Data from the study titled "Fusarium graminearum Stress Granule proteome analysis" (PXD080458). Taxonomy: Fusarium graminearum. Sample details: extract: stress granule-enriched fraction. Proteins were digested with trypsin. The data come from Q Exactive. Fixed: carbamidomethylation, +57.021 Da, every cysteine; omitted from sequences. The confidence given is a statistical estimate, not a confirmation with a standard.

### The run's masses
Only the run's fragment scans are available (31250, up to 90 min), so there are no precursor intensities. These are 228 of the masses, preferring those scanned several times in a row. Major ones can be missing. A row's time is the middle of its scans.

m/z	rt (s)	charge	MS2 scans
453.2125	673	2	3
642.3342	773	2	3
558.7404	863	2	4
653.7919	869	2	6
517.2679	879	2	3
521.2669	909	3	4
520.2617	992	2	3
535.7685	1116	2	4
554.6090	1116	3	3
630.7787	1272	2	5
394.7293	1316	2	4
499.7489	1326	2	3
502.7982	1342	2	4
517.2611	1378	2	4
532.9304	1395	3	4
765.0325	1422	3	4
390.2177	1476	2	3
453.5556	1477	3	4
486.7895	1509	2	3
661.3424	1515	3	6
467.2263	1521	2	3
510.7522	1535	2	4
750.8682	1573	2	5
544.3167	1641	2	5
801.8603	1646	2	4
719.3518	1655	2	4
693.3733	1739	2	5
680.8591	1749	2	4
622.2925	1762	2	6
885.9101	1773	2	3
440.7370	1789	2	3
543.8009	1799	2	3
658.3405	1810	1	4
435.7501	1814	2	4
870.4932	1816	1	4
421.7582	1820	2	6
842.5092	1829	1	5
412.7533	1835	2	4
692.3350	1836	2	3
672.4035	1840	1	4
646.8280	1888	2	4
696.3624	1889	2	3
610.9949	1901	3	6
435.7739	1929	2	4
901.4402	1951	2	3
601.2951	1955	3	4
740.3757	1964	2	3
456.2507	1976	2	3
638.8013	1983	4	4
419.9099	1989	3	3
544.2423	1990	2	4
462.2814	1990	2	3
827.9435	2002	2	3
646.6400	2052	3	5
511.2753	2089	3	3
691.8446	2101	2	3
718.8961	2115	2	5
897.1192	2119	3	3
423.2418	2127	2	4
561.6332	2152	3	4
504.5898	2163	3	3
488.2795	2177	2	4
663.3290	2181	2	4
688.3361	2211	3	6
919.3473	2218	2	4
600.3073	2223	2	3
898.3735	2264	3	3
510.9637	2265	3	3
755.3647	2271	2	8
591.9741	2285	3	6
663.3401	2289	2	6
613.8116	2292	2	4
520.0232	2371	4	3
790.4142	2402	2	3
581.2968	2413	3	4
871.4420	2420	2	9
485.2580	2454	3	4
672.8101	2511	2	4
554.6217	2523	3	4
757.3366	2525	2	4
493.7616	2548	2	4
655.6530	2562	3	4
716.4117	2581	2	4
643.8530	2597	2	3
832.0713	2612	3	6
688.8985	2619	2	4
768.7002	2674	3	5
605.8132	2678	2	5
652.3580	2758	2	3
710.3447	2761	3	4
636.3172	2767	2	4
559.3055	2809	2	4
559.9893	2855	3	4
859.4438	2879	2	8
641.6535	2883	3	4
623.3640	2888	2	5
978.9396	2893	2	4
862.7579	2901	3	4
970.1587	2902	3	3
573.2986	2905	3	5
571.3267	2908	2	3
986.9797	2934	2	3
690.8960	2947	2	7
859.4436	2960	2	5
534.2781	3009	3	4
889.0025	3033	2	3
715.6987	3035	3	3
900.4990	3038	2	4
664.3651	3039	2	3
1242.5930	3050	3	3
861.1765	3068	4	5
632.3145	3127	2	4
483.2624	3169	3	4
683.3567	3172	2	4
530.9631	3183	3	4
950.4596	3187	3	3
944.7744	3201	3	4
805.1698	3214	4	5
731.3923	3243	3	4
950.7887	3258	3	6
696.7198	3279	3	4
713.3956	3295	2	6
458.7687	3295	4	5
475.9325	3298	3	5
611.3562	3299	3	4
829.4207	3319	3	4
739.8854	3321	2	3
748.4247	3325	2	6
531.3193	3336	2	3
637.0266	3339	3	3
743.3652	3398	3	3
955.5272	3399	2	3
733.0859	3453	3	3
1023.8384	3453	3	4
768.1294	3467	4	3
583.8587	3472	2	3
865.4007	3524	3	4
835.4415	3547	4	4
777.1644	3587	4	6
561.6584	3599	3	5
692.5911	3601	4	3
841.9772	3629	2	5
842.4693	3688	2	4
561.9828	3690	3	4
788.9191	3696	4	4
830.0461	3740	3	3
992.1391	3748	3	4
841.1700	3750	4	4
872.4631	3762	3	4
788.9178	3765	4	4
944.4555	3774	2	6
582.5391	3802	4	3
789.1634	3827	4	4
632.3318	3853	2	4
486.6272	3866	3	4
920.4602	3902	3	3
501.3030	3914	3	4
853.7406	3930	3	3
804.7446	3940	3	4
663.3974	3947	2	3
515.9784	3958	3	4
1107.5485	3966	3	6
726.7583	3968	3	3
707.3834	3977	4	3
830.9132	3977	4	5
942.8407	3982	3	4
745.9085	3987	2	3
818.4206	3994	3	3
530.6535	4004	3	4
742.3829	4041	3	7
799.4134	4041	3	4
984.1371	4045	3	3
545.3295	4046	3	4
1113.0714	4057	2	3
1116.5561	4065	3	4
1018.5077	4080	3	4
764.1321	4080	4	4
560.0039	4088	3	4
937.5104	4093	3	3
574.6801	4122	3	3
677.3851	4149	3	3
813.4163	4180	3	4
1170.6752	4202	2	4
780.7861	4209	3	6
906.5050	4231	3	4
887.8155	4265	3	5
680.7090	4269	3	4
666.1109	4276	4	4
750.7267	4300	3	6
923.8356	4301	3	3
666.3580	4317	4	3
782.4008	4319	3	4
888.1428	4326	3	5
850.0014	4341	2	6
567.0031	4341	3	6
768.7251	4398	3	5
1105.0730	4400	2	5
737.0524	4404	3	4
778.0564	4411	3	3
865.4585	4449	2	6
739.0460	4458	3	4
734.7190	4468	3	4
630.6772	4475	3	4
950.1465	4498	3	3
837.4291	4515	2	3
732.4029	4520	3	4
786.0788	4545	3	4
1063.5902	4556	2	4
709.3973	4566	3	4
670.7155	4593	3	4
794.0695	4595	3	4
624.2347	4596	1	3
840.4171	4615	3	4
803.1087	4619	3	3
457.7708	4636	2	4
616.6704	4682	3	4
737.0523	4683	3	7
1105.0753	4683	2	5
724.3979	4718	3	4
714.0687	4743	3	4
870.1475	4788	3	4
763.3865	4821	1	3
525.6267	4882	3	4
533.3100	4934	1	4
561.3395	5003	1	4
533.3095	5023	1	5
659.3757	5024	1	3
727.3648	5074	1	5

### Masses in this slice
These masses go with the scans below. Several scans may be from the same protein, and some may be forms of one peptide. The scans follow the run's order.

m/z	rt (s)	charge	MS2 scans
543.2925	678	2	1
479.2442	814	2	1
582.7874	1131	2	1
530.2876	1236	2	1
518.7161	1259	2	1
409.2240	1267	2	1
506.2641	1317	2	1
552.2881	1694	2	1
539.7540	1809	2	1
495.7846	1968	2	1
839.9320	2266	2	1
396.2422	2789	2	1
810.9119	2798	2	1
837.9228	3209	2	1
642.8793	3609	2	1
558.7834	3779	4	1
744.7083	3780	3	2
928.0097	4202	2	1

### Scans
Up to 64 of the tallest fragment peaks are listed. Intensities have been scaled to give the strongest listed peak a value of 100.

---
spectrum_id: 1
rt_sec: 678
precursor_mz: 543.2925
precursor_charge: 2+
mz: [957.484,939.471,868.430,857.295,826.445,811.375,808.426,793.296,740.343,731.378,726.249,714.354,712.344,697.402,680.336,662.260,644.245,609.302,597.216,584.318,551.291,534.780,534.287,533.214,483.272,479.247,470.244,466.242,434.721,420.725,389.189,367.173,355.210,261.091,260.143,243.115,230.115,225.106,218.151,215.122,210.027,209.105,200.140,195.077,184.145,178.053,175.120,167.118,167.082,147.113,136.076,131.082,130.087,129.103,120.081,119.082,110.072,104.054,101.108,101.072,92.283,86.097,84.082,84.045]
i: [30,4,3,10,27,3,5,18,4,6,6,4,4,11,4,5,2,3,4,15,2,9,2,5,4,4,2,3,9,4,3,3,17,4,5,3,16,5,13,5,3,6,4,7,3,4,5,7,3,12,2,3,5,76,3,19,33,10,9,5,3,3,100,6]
Ion assignments:
mz,ion
147.113,y1 +K
218.151,y2 +A
355.210,y3 +H
483.272,y4 +Q
584.318,y5 +T
697.402,y6 +I
826.445,y7 +E
957.484,y8 +M
479.247,y8(2+)
260.143,b2 +KM
389.189,b3 +E
731.378,b6 +ITQ
868.430,b7 +H
434.721,b7(2+)
939.471,b8 +A
470.244,b8(2+)
129.103,y1-18
130.087,y1-17
200.140,y2-18
466.242,y4-17
243.115,b2-17
714.354,b6-17
101.108,a1
534.287,prec-18(2+)
534.780,prec-17(2+)
209.105,int(HA)
230.115,int(TQ)
261.091,int(ME)
367.173,int(TQH)
84.045,E-18 immonium
84.082,K-17 immonium
86.097,L/I immonium
101.072,Q immonium
104.054,M immonium
110.072,H immonium
Suggested sequence: KMEITQHAK
Probability correct: 0.99
Close rivals: n/a
Source protein: 60S ribosomal protein L43 (FUG_LOCUS103975, A0A2H3FMT7, Gibberella zeae)

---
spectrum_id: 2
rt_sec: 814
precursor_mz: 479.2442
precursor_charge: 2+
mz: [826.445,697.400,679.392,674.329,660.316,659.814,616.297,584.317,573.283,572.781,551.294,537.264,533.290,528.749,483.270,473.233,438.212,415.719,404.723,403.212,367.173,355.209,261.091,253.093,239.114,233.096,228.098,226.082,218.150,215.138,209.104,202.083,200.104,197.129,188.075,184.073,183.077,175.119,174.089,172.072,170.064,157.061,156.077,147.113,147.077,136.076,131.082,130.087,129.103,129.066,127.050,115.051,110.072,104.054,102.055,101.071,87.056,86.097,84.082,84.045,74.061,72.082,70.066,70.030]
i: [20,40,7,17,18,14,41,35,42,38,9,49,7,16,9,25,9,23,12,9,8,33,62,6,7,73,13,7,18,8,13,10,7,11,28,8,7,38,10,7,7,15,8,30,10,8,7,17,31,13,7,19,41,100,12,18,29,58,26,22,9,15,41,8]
Against scan 1, this peptide measures about 128.10 Da lighter. Shared peaks include scan 1's y1, y2, y3, y4, y5, y6 and y7. Shifted by that mass: that scan's b3 to 261.091 (b2 here).
Ion assignments:
mz,ion
147.113,y1 +K
218.150,y2 +A
355.209,y3 +H
483.270,y4 +Q
584.317,y5 +T
697.400,y6 +I
826.445,y7 +E
261.091,b2 +ME
129.103,y1-18
130.087,y1-17
679.392,y6-18
404.723,y7-18(2+)
233.096,a2
197.129,int(IT-18)
209.104,int(HA)
215.138,int(IT)
367.173,int(TQH)
438.212,int(TQHA)
74.061,T immonium
84.045,E-18 immonium
84.082,K-17 immonium
86.097,L/I immonium
101.071,Q immonium
102.055,E immonium
104.054,M immonium
110.072,H immonium
Suggested sequence: MEITQHAK
Probability correct: 0.99
Close rivals: n/a
Source protein: 60S ribosomal protein L43 (FUG_LOCUS103975, A0A2H3FMT7, Gibberella zeae)

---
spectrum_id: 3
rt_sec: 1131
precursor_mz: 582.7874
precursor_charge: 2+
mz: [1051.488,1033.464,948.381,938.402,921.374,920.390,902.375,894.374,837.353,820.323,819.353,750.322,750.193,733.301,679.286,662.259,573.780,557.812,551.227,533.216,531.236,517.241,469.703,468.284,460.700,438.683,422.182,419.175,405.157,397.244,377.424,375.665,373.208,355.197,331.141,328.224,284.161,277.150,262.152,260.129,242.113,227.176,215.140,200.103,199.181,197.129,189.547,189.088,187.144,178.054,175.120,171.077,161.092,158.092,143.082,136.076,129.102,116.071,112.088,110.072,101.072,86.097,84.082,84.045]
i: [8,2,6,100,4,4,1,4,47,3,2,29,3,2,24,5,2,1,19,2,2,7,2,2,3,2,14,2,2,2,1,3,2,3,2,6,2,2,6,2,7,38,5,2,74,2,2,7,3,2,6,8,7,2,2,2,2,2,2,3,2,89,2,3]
Ion assignments:
mz,ion
175.120,y1 +R
262.152,y2 +S
422.182,y3 +C
551.227,y4 +E
679.286,y5 +Q
750.322,y6 +A
375.665,y6(2+)
837.353,y7 +S
938.402,y8 +T
469.703,y8(2+)
1051.488,y9 +L
227.176,b2 +LL
328.224,b3 +T
158.092,y1-17
405.157,y3-17
533.216,y4-18
662.259,y5-17
331.141,y5-18(2+)
733.301,y6-17
820.323,y7-17
920.390,y8-18
921.374,y8-17
460.700,y8-18(2+)
517.241,y9-18(2+)
397.244,b4-18
468.284,b5-18
199.181,a2
573.780,prec-18(2+)
161.092,int(TS-28)
171.077,int(TS-18)
187.144,int(LT-28)
189.088,int(TS)
197.129,int(LT-18)
200.103,int(AQ)
215.140,int(LT)
373.208,int(LTSA)
84.045,E-18 immonium
86.097,L/I immonium
101.072,Q immonium
112.088,R-17 immonium
Suggested sequence: LLTSAQECSR
Probability correct: 0.99
Close rivals: n/a
Source protein: Conserved oligomeric Golgi complex subunit 2 (FUG_LOCUS355890, A0A2H3GMS8, Gibberella zeae)

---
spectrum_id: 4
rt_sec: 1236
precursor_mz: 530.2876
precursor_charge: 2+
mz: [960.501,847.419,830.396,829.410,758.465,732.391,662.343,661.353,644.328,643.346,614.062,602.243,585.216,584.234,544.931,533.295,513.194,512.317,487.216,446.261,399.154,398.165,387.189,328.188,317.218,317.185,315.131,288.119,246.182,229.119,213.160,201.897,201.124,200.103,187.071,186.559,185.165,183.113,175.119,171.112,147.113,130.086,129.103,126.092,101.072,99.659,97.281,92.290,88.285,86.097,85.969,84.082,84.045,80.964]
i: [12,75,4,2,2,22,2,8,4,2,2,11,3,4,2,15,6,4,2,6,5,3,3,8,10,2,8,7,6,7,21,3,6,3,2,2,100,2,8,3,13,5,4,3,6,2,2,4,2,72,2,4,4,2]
Ion assignments:
mz,ion
147.113,y1 +K
246.182,y2 +V
317.218,y3 +A
446.261,y4 +E
533.295,y5 +S
661.353,y6 +Q
732.391,y7 +A
847.419,y8 +D
960.501,y9 +L
213.160,b2 +VL
328.188,b3 +D
129.103,y1-18
130.086,y1-17
643.346,y6-18
644.328,y6-17
829.410,y8-18
830.396,y8-17
185.165,a2
171.112,int(AV)
187.071,int(DA)
200.103,int(AQ)
201.124,int(LD-28)
229.119,int(LD)
288.119,int(SEA)
315.131,int(DAQ)
387.189,int(SEAV)
84.045,E-18 immonium
84.082,K-17 immonium
86.097,L/I immonium
101.072,Q immonium
Suggested sequence: VLDAQSEAVK
Probability correct: 0.99
Close rivals: n/a
Source protein: Conserved oligomeric Golgi complex subunit 2 (FUG_LOCUS355890, A0A2H3GMS8, Gibberella zeae)

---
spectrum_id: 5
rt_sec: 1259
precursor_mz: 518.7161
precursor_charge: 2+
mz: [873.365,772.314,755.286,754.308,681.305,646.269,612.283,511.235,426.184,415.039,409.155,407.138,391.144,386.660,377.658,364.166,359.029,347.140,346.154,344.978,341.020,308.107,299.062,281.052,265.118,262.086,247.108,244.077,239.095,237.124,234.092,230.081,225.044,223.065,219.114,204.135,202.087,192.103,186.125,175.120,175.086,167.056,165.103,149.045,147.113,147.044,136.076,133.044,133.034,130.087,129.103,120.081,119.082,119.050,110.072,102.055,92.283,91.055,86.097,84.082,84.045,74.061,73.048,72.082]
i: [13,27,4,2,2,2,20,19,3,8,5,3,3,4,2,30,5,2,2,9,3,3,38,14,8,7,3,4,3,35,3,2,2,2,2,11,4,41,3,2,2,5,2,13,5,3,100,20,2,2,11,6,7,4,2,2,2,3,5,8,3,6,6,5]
Ion assignments:
mz,ion
147.113,y1 +K
204.135,y2 +G
364.166,y3 +C
511.235,y4 +F
612.283,y5 +T
772.314,y6 +C
386.660,y6(2+)
873.365,y7 +T
265.118,b2 +YT
129.103,y1-18
130.087,y1-17
186.125,y2-18
346.154,y3-18
347.140,y3-17
754.308,y6-18
755.286,y6-17
377.658,y6-18(2+)
247.108,b2-18
407.138,b3-18
237.124,a2
234.092,int(TC-28)
244.077,int(TC-18)
262.086,int(TC)
308.107,int(FC)
391.144,int(CTF-18)
409.155,int(CTF)
74.061,T immonium
84.082,K-17 immonium
120.081,F immonium
133.044,C(cam) immonium
136.076,Y immonium
Suggested sequence: YTCTFCGK
Probability correct: 0.99
Close rivals: n/a
Source protein: 60S ribosomal protein L43 (FUG_LOCUS103975, A0A2H3FMT7, Gibberella zeae)

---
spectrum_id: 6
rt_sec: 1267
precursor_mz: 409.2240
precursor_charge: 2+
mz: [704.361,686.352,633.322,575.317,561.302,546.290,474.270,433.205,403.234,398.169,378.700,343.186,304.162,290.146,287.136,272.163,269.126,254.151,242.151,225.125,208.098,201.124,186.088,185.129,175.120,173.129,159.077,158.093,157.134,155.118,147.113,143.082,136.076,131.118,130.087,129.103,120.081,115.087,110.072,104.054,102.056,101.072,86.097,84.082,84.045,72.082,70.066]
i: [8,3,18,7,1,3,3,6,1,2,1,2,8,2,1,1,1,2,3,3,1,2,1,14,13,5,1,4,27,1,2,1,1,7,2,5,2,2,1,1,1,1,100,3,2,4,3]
Ion assignments:
mz,ion
175.120,y1 +R
304.162,y2 +E
433.205,y3 +E
546.290,y4 +L
633.322,y5 +S
704.361,y6 +A
185.129,b2 +LA
272.163,b3 +S
158.093,y1-17
287.136,y2-17
686.352,y6-18
254.151,b3-18
157.134,a2
159.077,int(AS)
173.129,int(SL-28)
201.124,int(SL)
84.045,E-18 immonium
86.097,L/I immonium
102.056,E immonium
Suggested sequence: LASLEER
Probability correct: 0.99
Close rivals: n/a
Source protein: Conserved oligomeric Golgi complex subunit 2 (FUG_LOCUS355890, A0A2H3GMS8, Gibberella zeae)

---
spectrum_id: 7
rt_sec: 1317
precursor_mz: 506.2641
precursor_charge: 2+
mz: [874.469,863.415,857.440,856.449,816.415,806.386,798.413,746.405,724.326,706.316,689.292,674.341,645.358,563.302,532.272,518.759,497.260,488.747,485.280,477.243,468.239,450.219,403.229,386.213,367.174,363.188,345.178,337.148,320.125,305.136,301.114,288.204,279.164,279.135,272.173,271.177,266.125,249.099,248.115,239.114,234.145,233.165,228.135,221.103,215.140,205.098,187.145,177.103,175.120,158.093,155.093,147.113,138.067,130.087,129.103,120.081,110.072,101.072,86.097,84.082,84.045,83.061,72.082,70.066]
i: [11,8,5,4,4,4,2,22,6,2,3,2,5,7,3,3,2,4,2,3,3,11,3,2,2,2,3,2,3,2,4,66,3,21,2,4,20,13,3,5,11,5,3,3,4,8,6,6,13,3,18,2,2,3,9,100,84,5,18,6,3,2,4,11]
Ion assignments:
mz,ion
175.120,y1 +R
288.204,y2 +L
403.229,y3 +D
532.272,y4 +E
645.358,y5 +L
746.405,y6 +T
874.469,y7 +Q
266.125,b2 +HQ
367.174,b3 +T
724.326,b6 +LED
158.093,y1-17
271.177,y2-17
856.449,y7-18
857.440,y7-17
248.115,b2-18
249.099,b2-17
706.316,b6-18
497.260,prec-18(2+)
187.145,int(TL-28)
215.140,int(TL)
84.045,E-18 immonium
86.097,L/I immonium
101.072,Q immonium
110.072,H immonium
Suggested sequence: HQTLEDLR
Probability correct: 0.99
Close rivals: n/a
Source protein: Conserved oligomeric Golgi complex subunit 2 (FUG_LOCUS355890, A0A2H3GMS8, Gibberella zeae)
Another precursor seems to contribute: FGDQLSESK (2+, m/z 505.74): y1 147.113, b2 205.098, y2 234.145, b3 320.125, y3 363.188, y4 450.219, y5 563.302, y7 806.386, y8 863.415

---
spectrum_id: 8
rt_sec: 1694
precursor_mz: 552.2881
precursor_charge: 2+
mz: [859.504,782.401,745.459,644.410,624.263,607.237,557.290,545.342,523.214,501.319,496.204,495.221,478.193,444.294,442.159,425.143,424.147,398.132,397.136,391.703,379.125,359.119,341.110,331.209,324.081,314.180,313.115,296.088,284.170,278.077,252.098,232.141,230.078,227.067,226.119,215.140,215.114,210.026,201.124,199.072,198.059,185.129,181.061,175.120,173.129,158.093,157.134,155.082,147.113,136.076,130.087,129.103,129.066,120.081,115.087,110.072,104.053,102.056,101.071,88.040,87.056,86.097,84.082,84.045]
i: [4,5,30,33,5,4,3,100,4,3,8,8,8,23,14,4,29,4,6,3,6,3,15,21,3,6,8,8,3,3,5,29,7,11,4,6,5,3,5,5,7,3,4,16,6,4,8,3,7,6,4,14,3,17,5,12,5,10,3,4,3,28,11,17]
Ion assignments: none made
Suggested sequence: no confident match

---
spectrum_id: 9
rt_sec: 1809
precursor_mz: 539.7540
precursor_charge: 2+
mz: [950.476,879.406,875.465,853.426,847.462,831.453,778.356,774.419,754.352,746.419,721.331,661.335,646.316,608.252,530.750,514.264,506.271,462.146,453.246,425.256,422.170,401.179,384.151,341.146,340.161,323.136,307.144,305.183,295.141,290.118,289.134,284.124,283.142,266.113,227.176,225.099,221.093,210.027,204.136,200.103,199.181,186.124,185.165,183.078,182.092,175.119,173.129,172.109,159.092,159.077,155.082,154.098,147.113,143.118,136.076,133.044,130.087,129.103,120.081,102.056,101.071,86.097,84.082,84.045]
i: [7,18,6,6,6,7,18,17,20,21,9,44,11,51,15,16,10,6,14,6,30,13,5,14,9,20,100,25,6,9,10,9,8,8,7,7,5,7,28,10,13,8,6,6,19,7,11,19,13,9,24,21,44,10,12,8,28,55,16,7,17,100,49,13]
Ion assignments:
mz,ion
147.113,y1 +K
307.144,y2 +C
422.170,y3 +D
608.252,y4 +W
721.331,y5 +I
778.356,y6 +G
879.406,y7 +T
200.103,b2 +QA
129.103,y1-18
130.087,y1-17
289.134,y2-18
290.118,y2-17
182.092,b2-18
183.078,b2-17
283.142,b3-18
284.124,b3-17
340.161,b4-18
341.146,b4-17
453.246,b5-18
754.352,b7-18
101.071,a1
172.109,a2
530.750,prec-18(2+)
159.077,int(TG)
462.146,int(WDC)
84.045,Q-17 immonium
84.082,K-17 immonium
86.097,L/I immonium
133.044,C(cam) immonium
159.092,W immonium
Suggested sequence: QATGIWDCK
Probability correct: 0.99
Close rivals: n/a
Source protein: 60S ribosomal protein L43 (FUG_LOCUS103975, A0A2H3FMT7, Gibberella zeae)
Another precursor seems to contribute: REDIFITGK (2+, m/z 539.80): y2 204.136, y3 305.183, b3 401.179, b4 514.264, b5 661.335, b6 774.419, b7 875.465

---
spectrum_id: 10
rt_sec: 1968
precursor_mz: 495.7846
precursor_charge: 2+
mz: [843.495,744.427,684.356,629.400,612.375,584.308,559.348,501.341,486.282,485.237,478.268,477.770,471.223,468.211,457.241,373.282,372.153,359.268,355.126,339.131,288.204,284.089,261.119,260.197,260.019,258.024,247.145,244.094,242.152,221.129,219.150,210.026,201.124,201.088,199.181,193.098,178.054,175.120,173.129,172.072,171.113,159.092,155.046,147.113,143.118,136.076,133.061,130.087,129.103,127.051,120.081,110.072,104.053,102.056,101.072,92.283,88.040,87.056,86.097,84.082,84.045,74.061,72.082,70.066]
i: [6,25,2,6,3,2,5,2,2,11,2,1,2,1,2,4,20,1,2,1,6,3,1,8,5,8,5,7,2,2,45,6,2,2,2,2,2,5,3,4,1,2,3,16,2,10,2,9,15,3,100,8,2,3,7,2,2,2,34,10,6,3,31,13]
Ion assignments:
mz,ion
147.113,y1 +K
260.197,y2 +I
373.282,y3 +I
501.341,y4 +Q
629.400,y5 +Q
744.427,y6 +D
843.495,y7 +V
247.145,b2 +FV
129.103,y1-18
130.087,y1-17
612.375,y5-17
219.150,a2
242.152,int(QI)
244.094,int(DQ)
372.153,int(DQQ)
471.223,int(VDQQ)
485.237,int(DQQI)
72.082,V immonium
84.045,Q-17 immonium
84.082,K-17 immonium
86.097,L/I immonium
88.040,D immonium
101.072,Q immonium
120.081,F immonium
Suggested sequence: FVDQQIIK
Probability correct: 0.99
Close rivals: n/a
Source protein: DNA replication licensing factor MCM5 (FUG_LOCUS103999, A0A2H3FI97, Gibberella zeae)

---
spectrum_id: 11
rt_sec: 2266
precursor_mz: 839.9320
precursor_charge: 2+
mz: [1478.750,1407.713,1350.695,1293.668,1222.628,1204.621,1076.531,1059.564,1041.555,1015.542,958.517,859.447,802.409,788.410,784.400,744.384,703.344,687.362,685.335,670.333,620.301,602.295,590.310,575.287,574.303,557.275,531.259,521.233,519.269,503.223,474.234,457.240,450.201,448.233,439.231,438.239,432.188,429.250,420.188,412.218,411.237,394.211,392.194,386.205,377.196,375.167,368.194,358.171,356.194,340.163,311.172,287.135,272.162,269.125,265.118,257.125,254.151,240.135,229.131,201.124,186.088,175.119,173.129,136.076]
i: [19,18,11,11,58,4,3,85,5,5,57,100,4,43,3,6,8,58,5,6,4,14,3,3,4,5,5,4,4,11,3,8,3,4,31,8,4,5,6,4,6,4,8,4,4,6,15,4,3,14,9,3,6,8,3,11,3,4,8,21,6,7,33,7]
Ion assignments:
mz,ion
175.119,y1 +R
377.196,y3 +AM
448.233,y4 +A
519.269,y5 +A
590.310,y6 +A
687.362,y7 +P
788.410,y8 +T
859.447,y9 +A
958.517,y10 +V
1059.564,y11 +T
1222.628,y12 +Y
1293.668,y13 +A
1350.695,y14 +G
1407.713,y15 +G
1478.750,y16 +A
201.124,b2 +TV
272.162,b3 +A
386.205,b5 +GG
457.240,b6 +A
620.301,b7 +Y
670.333,y7-17
1041.555,y11-18
1204.621,y12-18
254.151,b3-18
311.172,b4-18
368.194,b5-18
439.231,b6-18
602.295,b7-18
703.344,b8-18
802.409,b9-18
173.129,a2
186.088,int(AGG)
240.135,int(PAA)
257.125,int(AGGA)
265.118,int(YT)
136.076,Y immonium
Suggested sequence: TVAGGAYTVATPAAAAMR
Probability correct: 0.99
Close rivals: n/a
Source protein: 60S ribosomal protein L43 (FUG_LOCUS103975, A0A2H3FMT7, Gibberella zeae)

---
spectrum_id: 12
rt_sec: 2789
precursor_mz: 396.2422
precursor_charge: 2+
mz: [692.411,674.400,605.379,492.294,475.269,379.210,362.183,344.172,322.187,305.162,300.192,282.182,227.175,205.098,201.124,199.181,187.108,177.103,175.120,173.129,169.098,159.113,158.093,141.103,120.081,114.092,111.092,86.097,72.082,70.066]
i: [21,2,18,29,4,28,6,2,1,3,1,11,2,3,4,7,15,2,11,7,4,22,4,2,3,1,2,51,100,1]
Ion assignments:
mz,ion
175.120,y1 +R
322.187,y2 +F
379.210,y3 +G
492.294,y4 +L
605.379,y5 +L
692.411,y6 +S
187.108,b2 +VS
300.192,b3 +L
158.093,y1-17
305.162,y2-17
362.183,y3-17
475.269,y4-17
674.400,y6-18
169.098,b2-18
282.182,b3-18
159.113,a2
173.129,int(SL-28)
177.103,int(GF-28)
199.181,int(LL-28)
201.124,int(SL)
205.098,int(GF)
227.175,int(LL)
72.082,V immonium
86.097,L/I immonium
120.081,F immonium
Suggested sequence: VSLLGFR
Probability correct: 0.99
Close rivals: n/a
Source protein: Conserved oligomeric Golgi complex subunit 2 (FUG_LOCUS355890, A0A2H3GMS8, Gibberella zeae)

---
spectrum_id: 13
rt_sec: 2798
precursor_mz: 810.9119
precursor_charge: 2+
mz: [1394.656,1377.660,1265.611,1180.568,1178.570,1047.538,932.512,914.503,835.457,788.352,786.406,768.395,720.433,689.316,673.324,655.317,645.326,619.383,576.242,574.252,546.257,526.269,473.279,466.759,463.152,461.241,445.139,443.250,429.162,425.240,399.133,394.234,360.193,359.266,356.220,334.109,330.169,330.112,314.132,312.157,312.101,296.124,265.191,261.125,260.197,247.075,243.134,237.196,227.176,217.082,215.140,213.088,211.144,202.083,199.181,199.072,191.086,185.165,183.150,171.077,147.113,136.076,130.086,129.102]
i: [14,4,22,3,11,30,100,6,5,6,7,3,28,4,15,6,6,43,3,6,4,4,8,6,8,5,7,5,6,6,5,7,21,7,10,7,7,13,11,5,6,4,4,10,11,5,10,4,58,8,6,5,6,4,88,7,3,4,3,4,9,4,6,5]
Ion assignments:
mz,ion
147.113,y1 +K
260.197,y2 +I
359.266,y3 +V
619.383,y5 +PY
720.433,y6 +T
835.457,y7 +D
932.512,y8 +P
466.759,y8(2+)
1047.538,y9 +D
1178.570,y10 +M
1265.611,y11 +S
1394.656,y12 +E
227.176,b2 +LL
356.220,b3 +E
443.250,b4 +S
689.316,b6 +MD
129.102,y1-18
130.086,y1-17
914.503,y8-18
425.240,b4-18
199.181,a2
199.072,int(ES-18)
213.088,int(DP)
215.140,int(LE-28)
217.082,int(ES)
243.134,int(LE)
247.075,int(MD)
261.125,int(PY)
312.157,int(LES-18)
330.169,int(LES)
334.109,int(SMD)
360.193,int(PYV)
429.162,int(DPDT)
461.241,int(TPYV)
463.152,int(ESMD)
473.279,int(PYVI)
574.252,int(PDTPY)
673.324,int(PDTPYV)
136.076,Y immonium
Suggested sequence: LLESMDPDTPYVIK
Probability correct: 0.99
Close rivals: n/a
Source protein: Conserved oligomeric Golgi complex subunit 2 (FUG_LOCUS355890, A0A2H3GMS8, Gibberella zeae)

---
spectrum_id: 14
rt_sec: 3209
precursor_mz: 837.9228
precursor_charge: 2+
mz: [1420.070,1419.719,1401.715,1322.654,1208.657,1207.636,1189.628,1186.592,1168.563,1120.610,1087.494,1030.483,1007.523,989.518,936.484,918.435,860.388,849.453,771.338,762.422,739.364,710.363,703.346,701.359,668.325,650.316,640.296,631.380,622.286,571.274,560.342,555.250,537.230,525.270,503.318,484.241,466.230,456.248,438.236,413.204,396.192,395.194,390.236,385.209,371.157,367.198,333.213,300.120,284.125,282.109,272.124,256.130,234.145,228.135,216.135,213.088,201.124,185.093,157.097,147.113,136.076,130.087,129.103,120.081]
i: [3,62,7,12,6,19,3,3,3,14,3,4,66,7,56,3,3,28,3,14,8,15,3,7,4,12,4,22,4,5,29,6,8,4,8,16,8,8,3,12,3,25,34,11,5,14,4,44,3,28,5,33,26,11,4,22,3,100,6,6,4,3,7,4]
Ion assignments:
mz,ion
147.113,y1 +K
234.145,y2 +S
333.213,y3 +V
390.236,y4 +G
503.318,y5 +L
560.342,y6 +G
631.380,y7 +A
762.422,y8 +M
849.453,y9 +S
936.484,y10 +S
1007.523,y11 +A
1120.610,y12 +L
1207.636,y13 +S
1419.719,y15 +PD
710.363,y15(2+)
185.093,b2 +[+42.0106]-AA
256.130,b3 +A
668.325,b7
739.364,b8 +A
129.103,y1-18
130.087,y1-17
216.135,y2-18
989.518,y11-18
1189.628,y13-18
1401.715,y15-18
701.359,y15-18(2+)
537.230,b6-18
650.316,b7-18
157.097,a2
228.135,a3
201.124,int(SL)
213.088,int(PD)
282.109,int(PDS-18)
284.125,int(APD)
300.120,int(PDS)
371.157,int(APDS)
413.204,int(PDSL)
484.241,int(PDSLA)
571.274,int(PDSLAS)
Suggested sequence: [+42.0106]-AAAPDSLASSMAGLGVSK
Probability correct: 0.99
Close rivals: n/a
Source protein: Conserved oligomeric Golgi complex subunit 2 (FUG_LOCUS355890, A0A2H3GMS8, Gibberella zeae)

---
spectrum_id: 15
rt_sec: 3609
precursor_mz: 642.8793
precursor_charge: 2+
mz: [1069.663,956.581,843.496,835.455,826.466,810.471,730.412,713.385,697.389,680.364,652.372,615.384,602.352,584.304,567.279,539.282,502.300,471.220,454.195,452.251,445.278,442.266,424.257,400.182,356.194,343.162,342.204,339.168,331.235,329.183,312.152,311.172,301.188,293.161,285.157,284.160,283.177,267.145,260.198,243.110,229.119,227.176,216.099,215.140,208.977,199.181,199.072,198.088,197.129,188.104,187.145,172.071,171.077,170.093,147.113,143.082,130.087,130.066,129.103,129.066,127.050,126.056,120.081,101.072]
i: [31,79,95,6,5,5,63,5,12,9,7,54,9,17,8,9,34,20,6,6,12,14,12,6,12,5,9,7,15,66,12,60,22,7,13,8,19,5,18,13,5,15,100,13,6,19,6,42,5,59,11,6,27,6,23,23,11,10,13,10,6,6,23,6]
Ion assignments:
mz,ion
147.113,y1 +K
260.198,y2 +L
331.235,y3 +A
445.278,y4 +N
502.300,y5 +G
615.384,y6 +L
730.412,y7 +D
843.496,y8 +L
956.581,y9 +L
1069.663,y10 +L
216.099,b2 +NT
329.183,b3 +L
442.266,b4 +L
129.103,y1-18
130.087,y1-17
713.385,y7-17
826.466,y8-17
198.088,b2-18
199.072,b2-17
311.172,b3-18
424.257,b4-18
652.372,b6-18
188.104,a2
301.188,a3
172.071,int(GN)
187.145,int(TL-28)
197.129,int(TL-18)
199.181,int(LL-28)
215.140,int(TL)
227.176,int(LL)
229.119,int(LD)
243.110,int(GNA)
285.157,int(LGN)
342.204,int(LLD)
356.194,int(LGNA)
400.182,int(DLGN)
Suggested sequence: NTLLLDLGNALK
Probability correct: 0.99
Close rivals: n/a
Source protein: Conserved oligomeric Golgi complex subunit 2 (FUG_LOCUS355890, A0A2H3GMS8, Gibberella zeae)

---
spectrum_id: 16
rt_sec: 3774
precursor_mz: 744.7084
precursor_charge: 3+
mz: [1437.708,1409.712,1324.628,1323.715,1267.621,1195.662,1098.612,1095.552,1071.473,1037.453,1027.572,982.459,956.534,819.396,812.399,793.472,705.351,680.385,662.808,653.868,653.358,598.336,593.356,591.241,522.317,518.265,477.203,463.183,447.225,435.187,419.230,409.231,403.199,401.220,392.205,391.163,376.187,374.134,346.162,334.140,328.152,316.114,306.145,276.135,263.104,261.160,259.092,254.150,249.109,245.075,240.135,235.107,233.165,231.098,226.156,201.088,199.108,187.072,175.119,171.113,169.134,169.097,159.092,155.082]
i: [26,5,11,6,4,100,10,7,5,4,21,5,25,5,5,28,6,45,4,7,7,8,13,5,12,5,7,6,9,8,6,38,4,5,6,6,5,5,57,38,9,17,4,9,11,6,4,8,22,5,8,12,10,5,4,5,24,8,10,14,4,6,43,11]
Ion assignments:
mz,ion
175.119,y1 +R
409.231,y3 +PH
522.317,y4 +L
593.356,y5 +A
680.385,y6 +S
793.472,y7 +L
956.534,y8 +Y
1027.572,y9 +A
1098.612,y10 +A
1195.662,y11 +P
598.336,y11(2+)
1323.715,y12 +Q
187.072,b2 +AD
334.140,b3 +F
447.225,b4 +L
518.265,b5 +A
1037.453,b9
392.205,y3-17
653.358,y12-18(2+)
306.145,a3
419.230,a4
169.097,int(PA)
201.088,int(AE)
233.165,int(FL-28)
235.107,int(AY)
240.135,int(PAA)
245.075,int(ED)
261.160,int(FL)
263.104,int(DF)
276.135,int(FQ)
316.114,int(AED)
376.187,int(DFL)
391.163,int(DFQ)
403.199,int(PAAY)
463.183,int(AEDF)
Suggested sequence: ADFLAEDFQPAAYLSALPHR
Probability correct: 0.99
Close rivals: n/a
Source protein: Conserved oligomeric Golgi complex subunit 2 (FUG_LOCUS355890, A0A2H3GMS8, Gibberella zeae)
Another precursor seems to contribute: GPVIEDAHYLGDGLWMMPTE (3+, m/z 744.34): b2 155.082, y2 249.109, b3 254.150, y3 346.162, y4 477.203, b9 982.459, b10 1095.552, b13 1324.628, b14 1437.708

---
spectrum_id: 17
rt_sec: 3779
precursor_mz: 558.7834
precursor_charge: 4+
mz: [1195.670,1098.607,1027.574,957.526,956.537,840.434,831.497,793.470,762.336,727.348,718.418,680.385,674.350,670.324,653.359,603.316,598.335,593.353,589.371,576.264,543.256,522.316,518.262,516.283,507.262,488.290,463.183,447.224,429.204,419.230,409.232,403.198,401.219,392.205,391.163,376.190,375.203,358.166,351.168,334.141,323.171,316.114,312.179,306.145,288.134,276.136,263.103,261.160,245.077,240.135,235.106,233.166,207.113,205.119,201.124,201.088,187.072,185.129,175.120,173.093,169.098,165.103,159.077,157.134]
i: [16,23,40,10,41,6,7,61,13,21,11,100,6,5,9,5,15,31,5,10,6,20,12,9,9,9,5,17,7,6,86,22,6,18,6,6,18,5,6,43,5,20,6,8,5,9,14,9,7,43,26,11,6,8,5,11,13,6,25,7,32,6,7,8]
The same neutral mass as scan 16, in a different charge state and at about the same time. The peaks in common include that scan's y5, y6, y7, y8, y9, y10, y11 and y11(2+).
Ion assignments:
mz,ion
175.120,y1 +R
312.179,y2 +H
409.232,y3 +P
205.119,y3(2+)
522.316,y4 +L
593.353,y5 +A
680.385,y6 +S
793.470,y7 +L
956.537,y8 +Y
1027.574,y9 +A
1098.607,y10 +A
1195.670,y11 +P
598.335,y11(2+)
187.072,b2 +AD
334.141,b3 +F
447.224,b4 +L
518.262,b5 +A
762.336,b7 +ED
392.205,y3-17
653.359,y12-18(2+)
159.077,a2
306.145,a3
419.230,a4
157.134,int(LA-28)
169.098,int(PA)
173.093,int(AE-28)
185.129,int(LA)
201.088,int(AE)
201.124,int(LS)
207.113,int(AY-28)
233.166,int(FL-28)
235.106,int(AY)
240.135,int(PAA)
245.077,int(ED)
261.160,int(FL)
263.103,int(DF)
276.136,int(FQ)
316.114,int(AED)
376.190,int(DFL)
391.163,int(DFQ)
403.198,int(PAAY)
463.183,int(AEDF)
516.283,int(PAAYL)
603.316,int(PAAYLS)
Suggested sequence: ADFLAEDFQPAAYLSALPHR
Probability correct: 0.99
Close rivals: n/a
Source protein: Conserved oligomeric Golgi complex subunit 2 (FUG_LOCUS355890, A0A2H3GMS8, Gibberella zeae)

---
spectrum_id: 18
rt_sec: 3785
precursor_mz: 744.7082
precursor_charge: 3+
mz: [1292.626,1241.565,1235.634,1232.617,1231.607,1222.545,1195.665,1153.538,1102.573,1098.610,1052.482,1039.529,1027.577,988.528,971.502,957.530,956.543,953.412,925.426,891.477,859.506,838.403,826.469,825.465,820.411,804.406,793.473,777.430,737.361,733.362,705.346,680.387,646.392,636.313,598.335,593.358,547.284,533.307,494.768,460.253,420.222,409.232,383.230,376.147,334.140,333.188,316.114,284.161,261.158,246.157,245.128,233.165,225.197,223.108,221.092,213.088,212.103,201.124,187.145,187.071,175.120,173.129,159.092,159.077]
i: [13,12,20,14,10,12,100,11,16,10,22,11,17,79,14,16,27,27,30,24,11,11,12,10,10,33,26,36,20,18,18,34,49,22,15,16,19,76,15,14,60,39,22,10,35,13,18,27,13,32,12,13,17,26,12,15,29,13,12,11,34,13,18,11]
Same precursor as scan 16 and at about the same time. Recurring here: scan 16's y5, y6, y7, y8, y9, y10, y11 and y11(2+).
Ion assignments:
mz,ion
175.120,y1 +R
409.232,y3 +PH
593.358,y5 +AL
680.387,y6 +S
793.473,y7 +L
956.543,y8 +Y
1027.577,y9 +A
1098.610,y10 +A
1195.665,y11 +P
598.335,y11(2+)
187.071,b2 +AD
334.140,b3 +F
159.077,a2
316.114,int(AED)
Suggested sequence: ADFLAEDFQPAAYLSALPHR
Probability correct: 0.99
Close rivals: n/a
Source protein: Conserved oligomeric Golgi complex subunit 2 (FUG_LOCUS355890, A0A2H3GMS8, Gibberella zeae)

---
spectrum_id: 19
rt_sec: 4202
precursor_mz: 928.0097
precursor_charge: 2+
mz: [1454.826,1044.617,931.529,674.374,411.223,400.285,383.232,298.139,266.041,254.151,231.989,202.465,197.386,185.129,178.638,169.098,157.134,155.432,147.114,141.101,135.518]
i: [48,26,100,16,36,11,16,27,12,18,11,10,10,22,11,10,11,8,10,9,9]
Ion assignments:
mz,ion
147.114,y1 +K
931.529,y8
1044.617,y9 +I
1454.826,y13
185.129,b2 +LA
254.151,b3-18
157.134,a2
141.101,int(PA-28)
169.098,int(PA)
298.139,int(EPA)
411.223,int(PAEI)
Suggested sequence: LASEPAEIIPLFENALK
Probability correct: 0.90
Close rivals: n/a
Source protein: DNA replication licensing factor MCM5 (FUG_LOCUS103999, A0A2H3FI97, Gibberella zeae)

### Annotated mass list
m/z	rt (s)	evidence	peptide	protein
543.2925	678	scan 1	KMEITQHAK	60S ribosomal protein L43 (A0A2H3FMT7)
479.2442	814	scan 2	MEITQHAK	60S ribosomal protein L43 (A0A2H3FMT7)
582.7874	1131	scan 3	LLTSAQECSR	Conserved oligomeric Golgi complex subunit 2 (A0A2H3GMS8)
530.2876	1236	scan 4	VLDAQSEAVK	Conserved oligomeric Golgi complex subunit 2 (A0A2H3GMS8)
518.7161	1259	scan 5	YTCTFCGK	60S ribosomal protein L43 (A0A2H3FMT7)
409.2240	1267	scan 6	LASLEER	Conserved oligomeric Golgi complex subunit 2 (A0A2H3GMS8)
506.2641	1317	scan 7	HQTLEDLR	Conserved oligomeric Golgi complex subunit 2 (A0A2H3GMS8)
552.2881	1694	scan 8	unlabelled	-
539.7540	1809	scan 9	QATGIWDCK	60S ribosomal protein L43 (A0A2H3FMT7)
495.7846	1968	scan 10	FVDQQIIK	DNA replication licensing factor MCM5 (A0A2H3FI97)
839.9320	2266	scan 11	TVAGGAYTVATPAAAAMR	60S ribosomal protein L43 (A0A2H3FMT7)
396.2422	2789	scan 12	VSLLGFR	Conserved oligomeric Golgi complex subunit 2 (A0A2H3GMS8)
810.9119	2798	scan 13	LLESMDPDTPYVIK	Conserved oligomeric Golgi complex subunit 2 (A0A2H3GMS8)
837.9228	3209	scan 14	[+42.0106]-AAAPDSLASSMAGLGVSK	Conserved oligomeric Golgi complex subunit 2 (A0A2H3GMS8)
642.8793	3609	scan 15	NTLLLDLGNALK	Conserved oligomeric Golgi complex subunit 2 (A0A2H3GMS8)
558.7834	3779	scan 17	ADFLAEDFQPAAYLSALPHR	Conserved oligomeric Golgi complex subunit 2 (A0A2H3GMS8)
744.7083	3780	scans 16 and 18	ADFLAEDFQPAAYLSALPHR	Conserved oligomeric Golgi complex subunit 2 (A0A2H3GMS8)
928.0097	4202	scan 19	LASEPAEIIPLFENALK	DNA replication licensing factor MCM5 (A0A2H3FI97)

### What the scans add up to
- Scans 1, 2, 5, 9 and 11: 5 peptides of 60S ribosomal protein L43 (FUG_LOCUS103975, A0A2H3FMT7, Gibberella zeae). These scans cover residues 28-44, 50-58 and 63-80 of its 92 residues.
- Scans 3, 4, 6, 7, 12, 13, 14, 15, 16, 17 and 18: 9 peptides of Conserved oligomeric Golgi complex subunit 2 (FUG_LOCUS355890, A0A2H3GMS8, Gibberella zeae). These scans cover residues 2-19, 47-74, 118-124, 168-174, 206-215, 219-232, 242-253 and 275-284 of its 289 residues.
- Scans 10 and 19: 2 peptides of DNA replication licensing factor MCM5 (FUG_LOCUS103999, A0A2H3FI97, Gibberella zeae). These scans cover residues 78-94 and 212-219 of its 721 residues.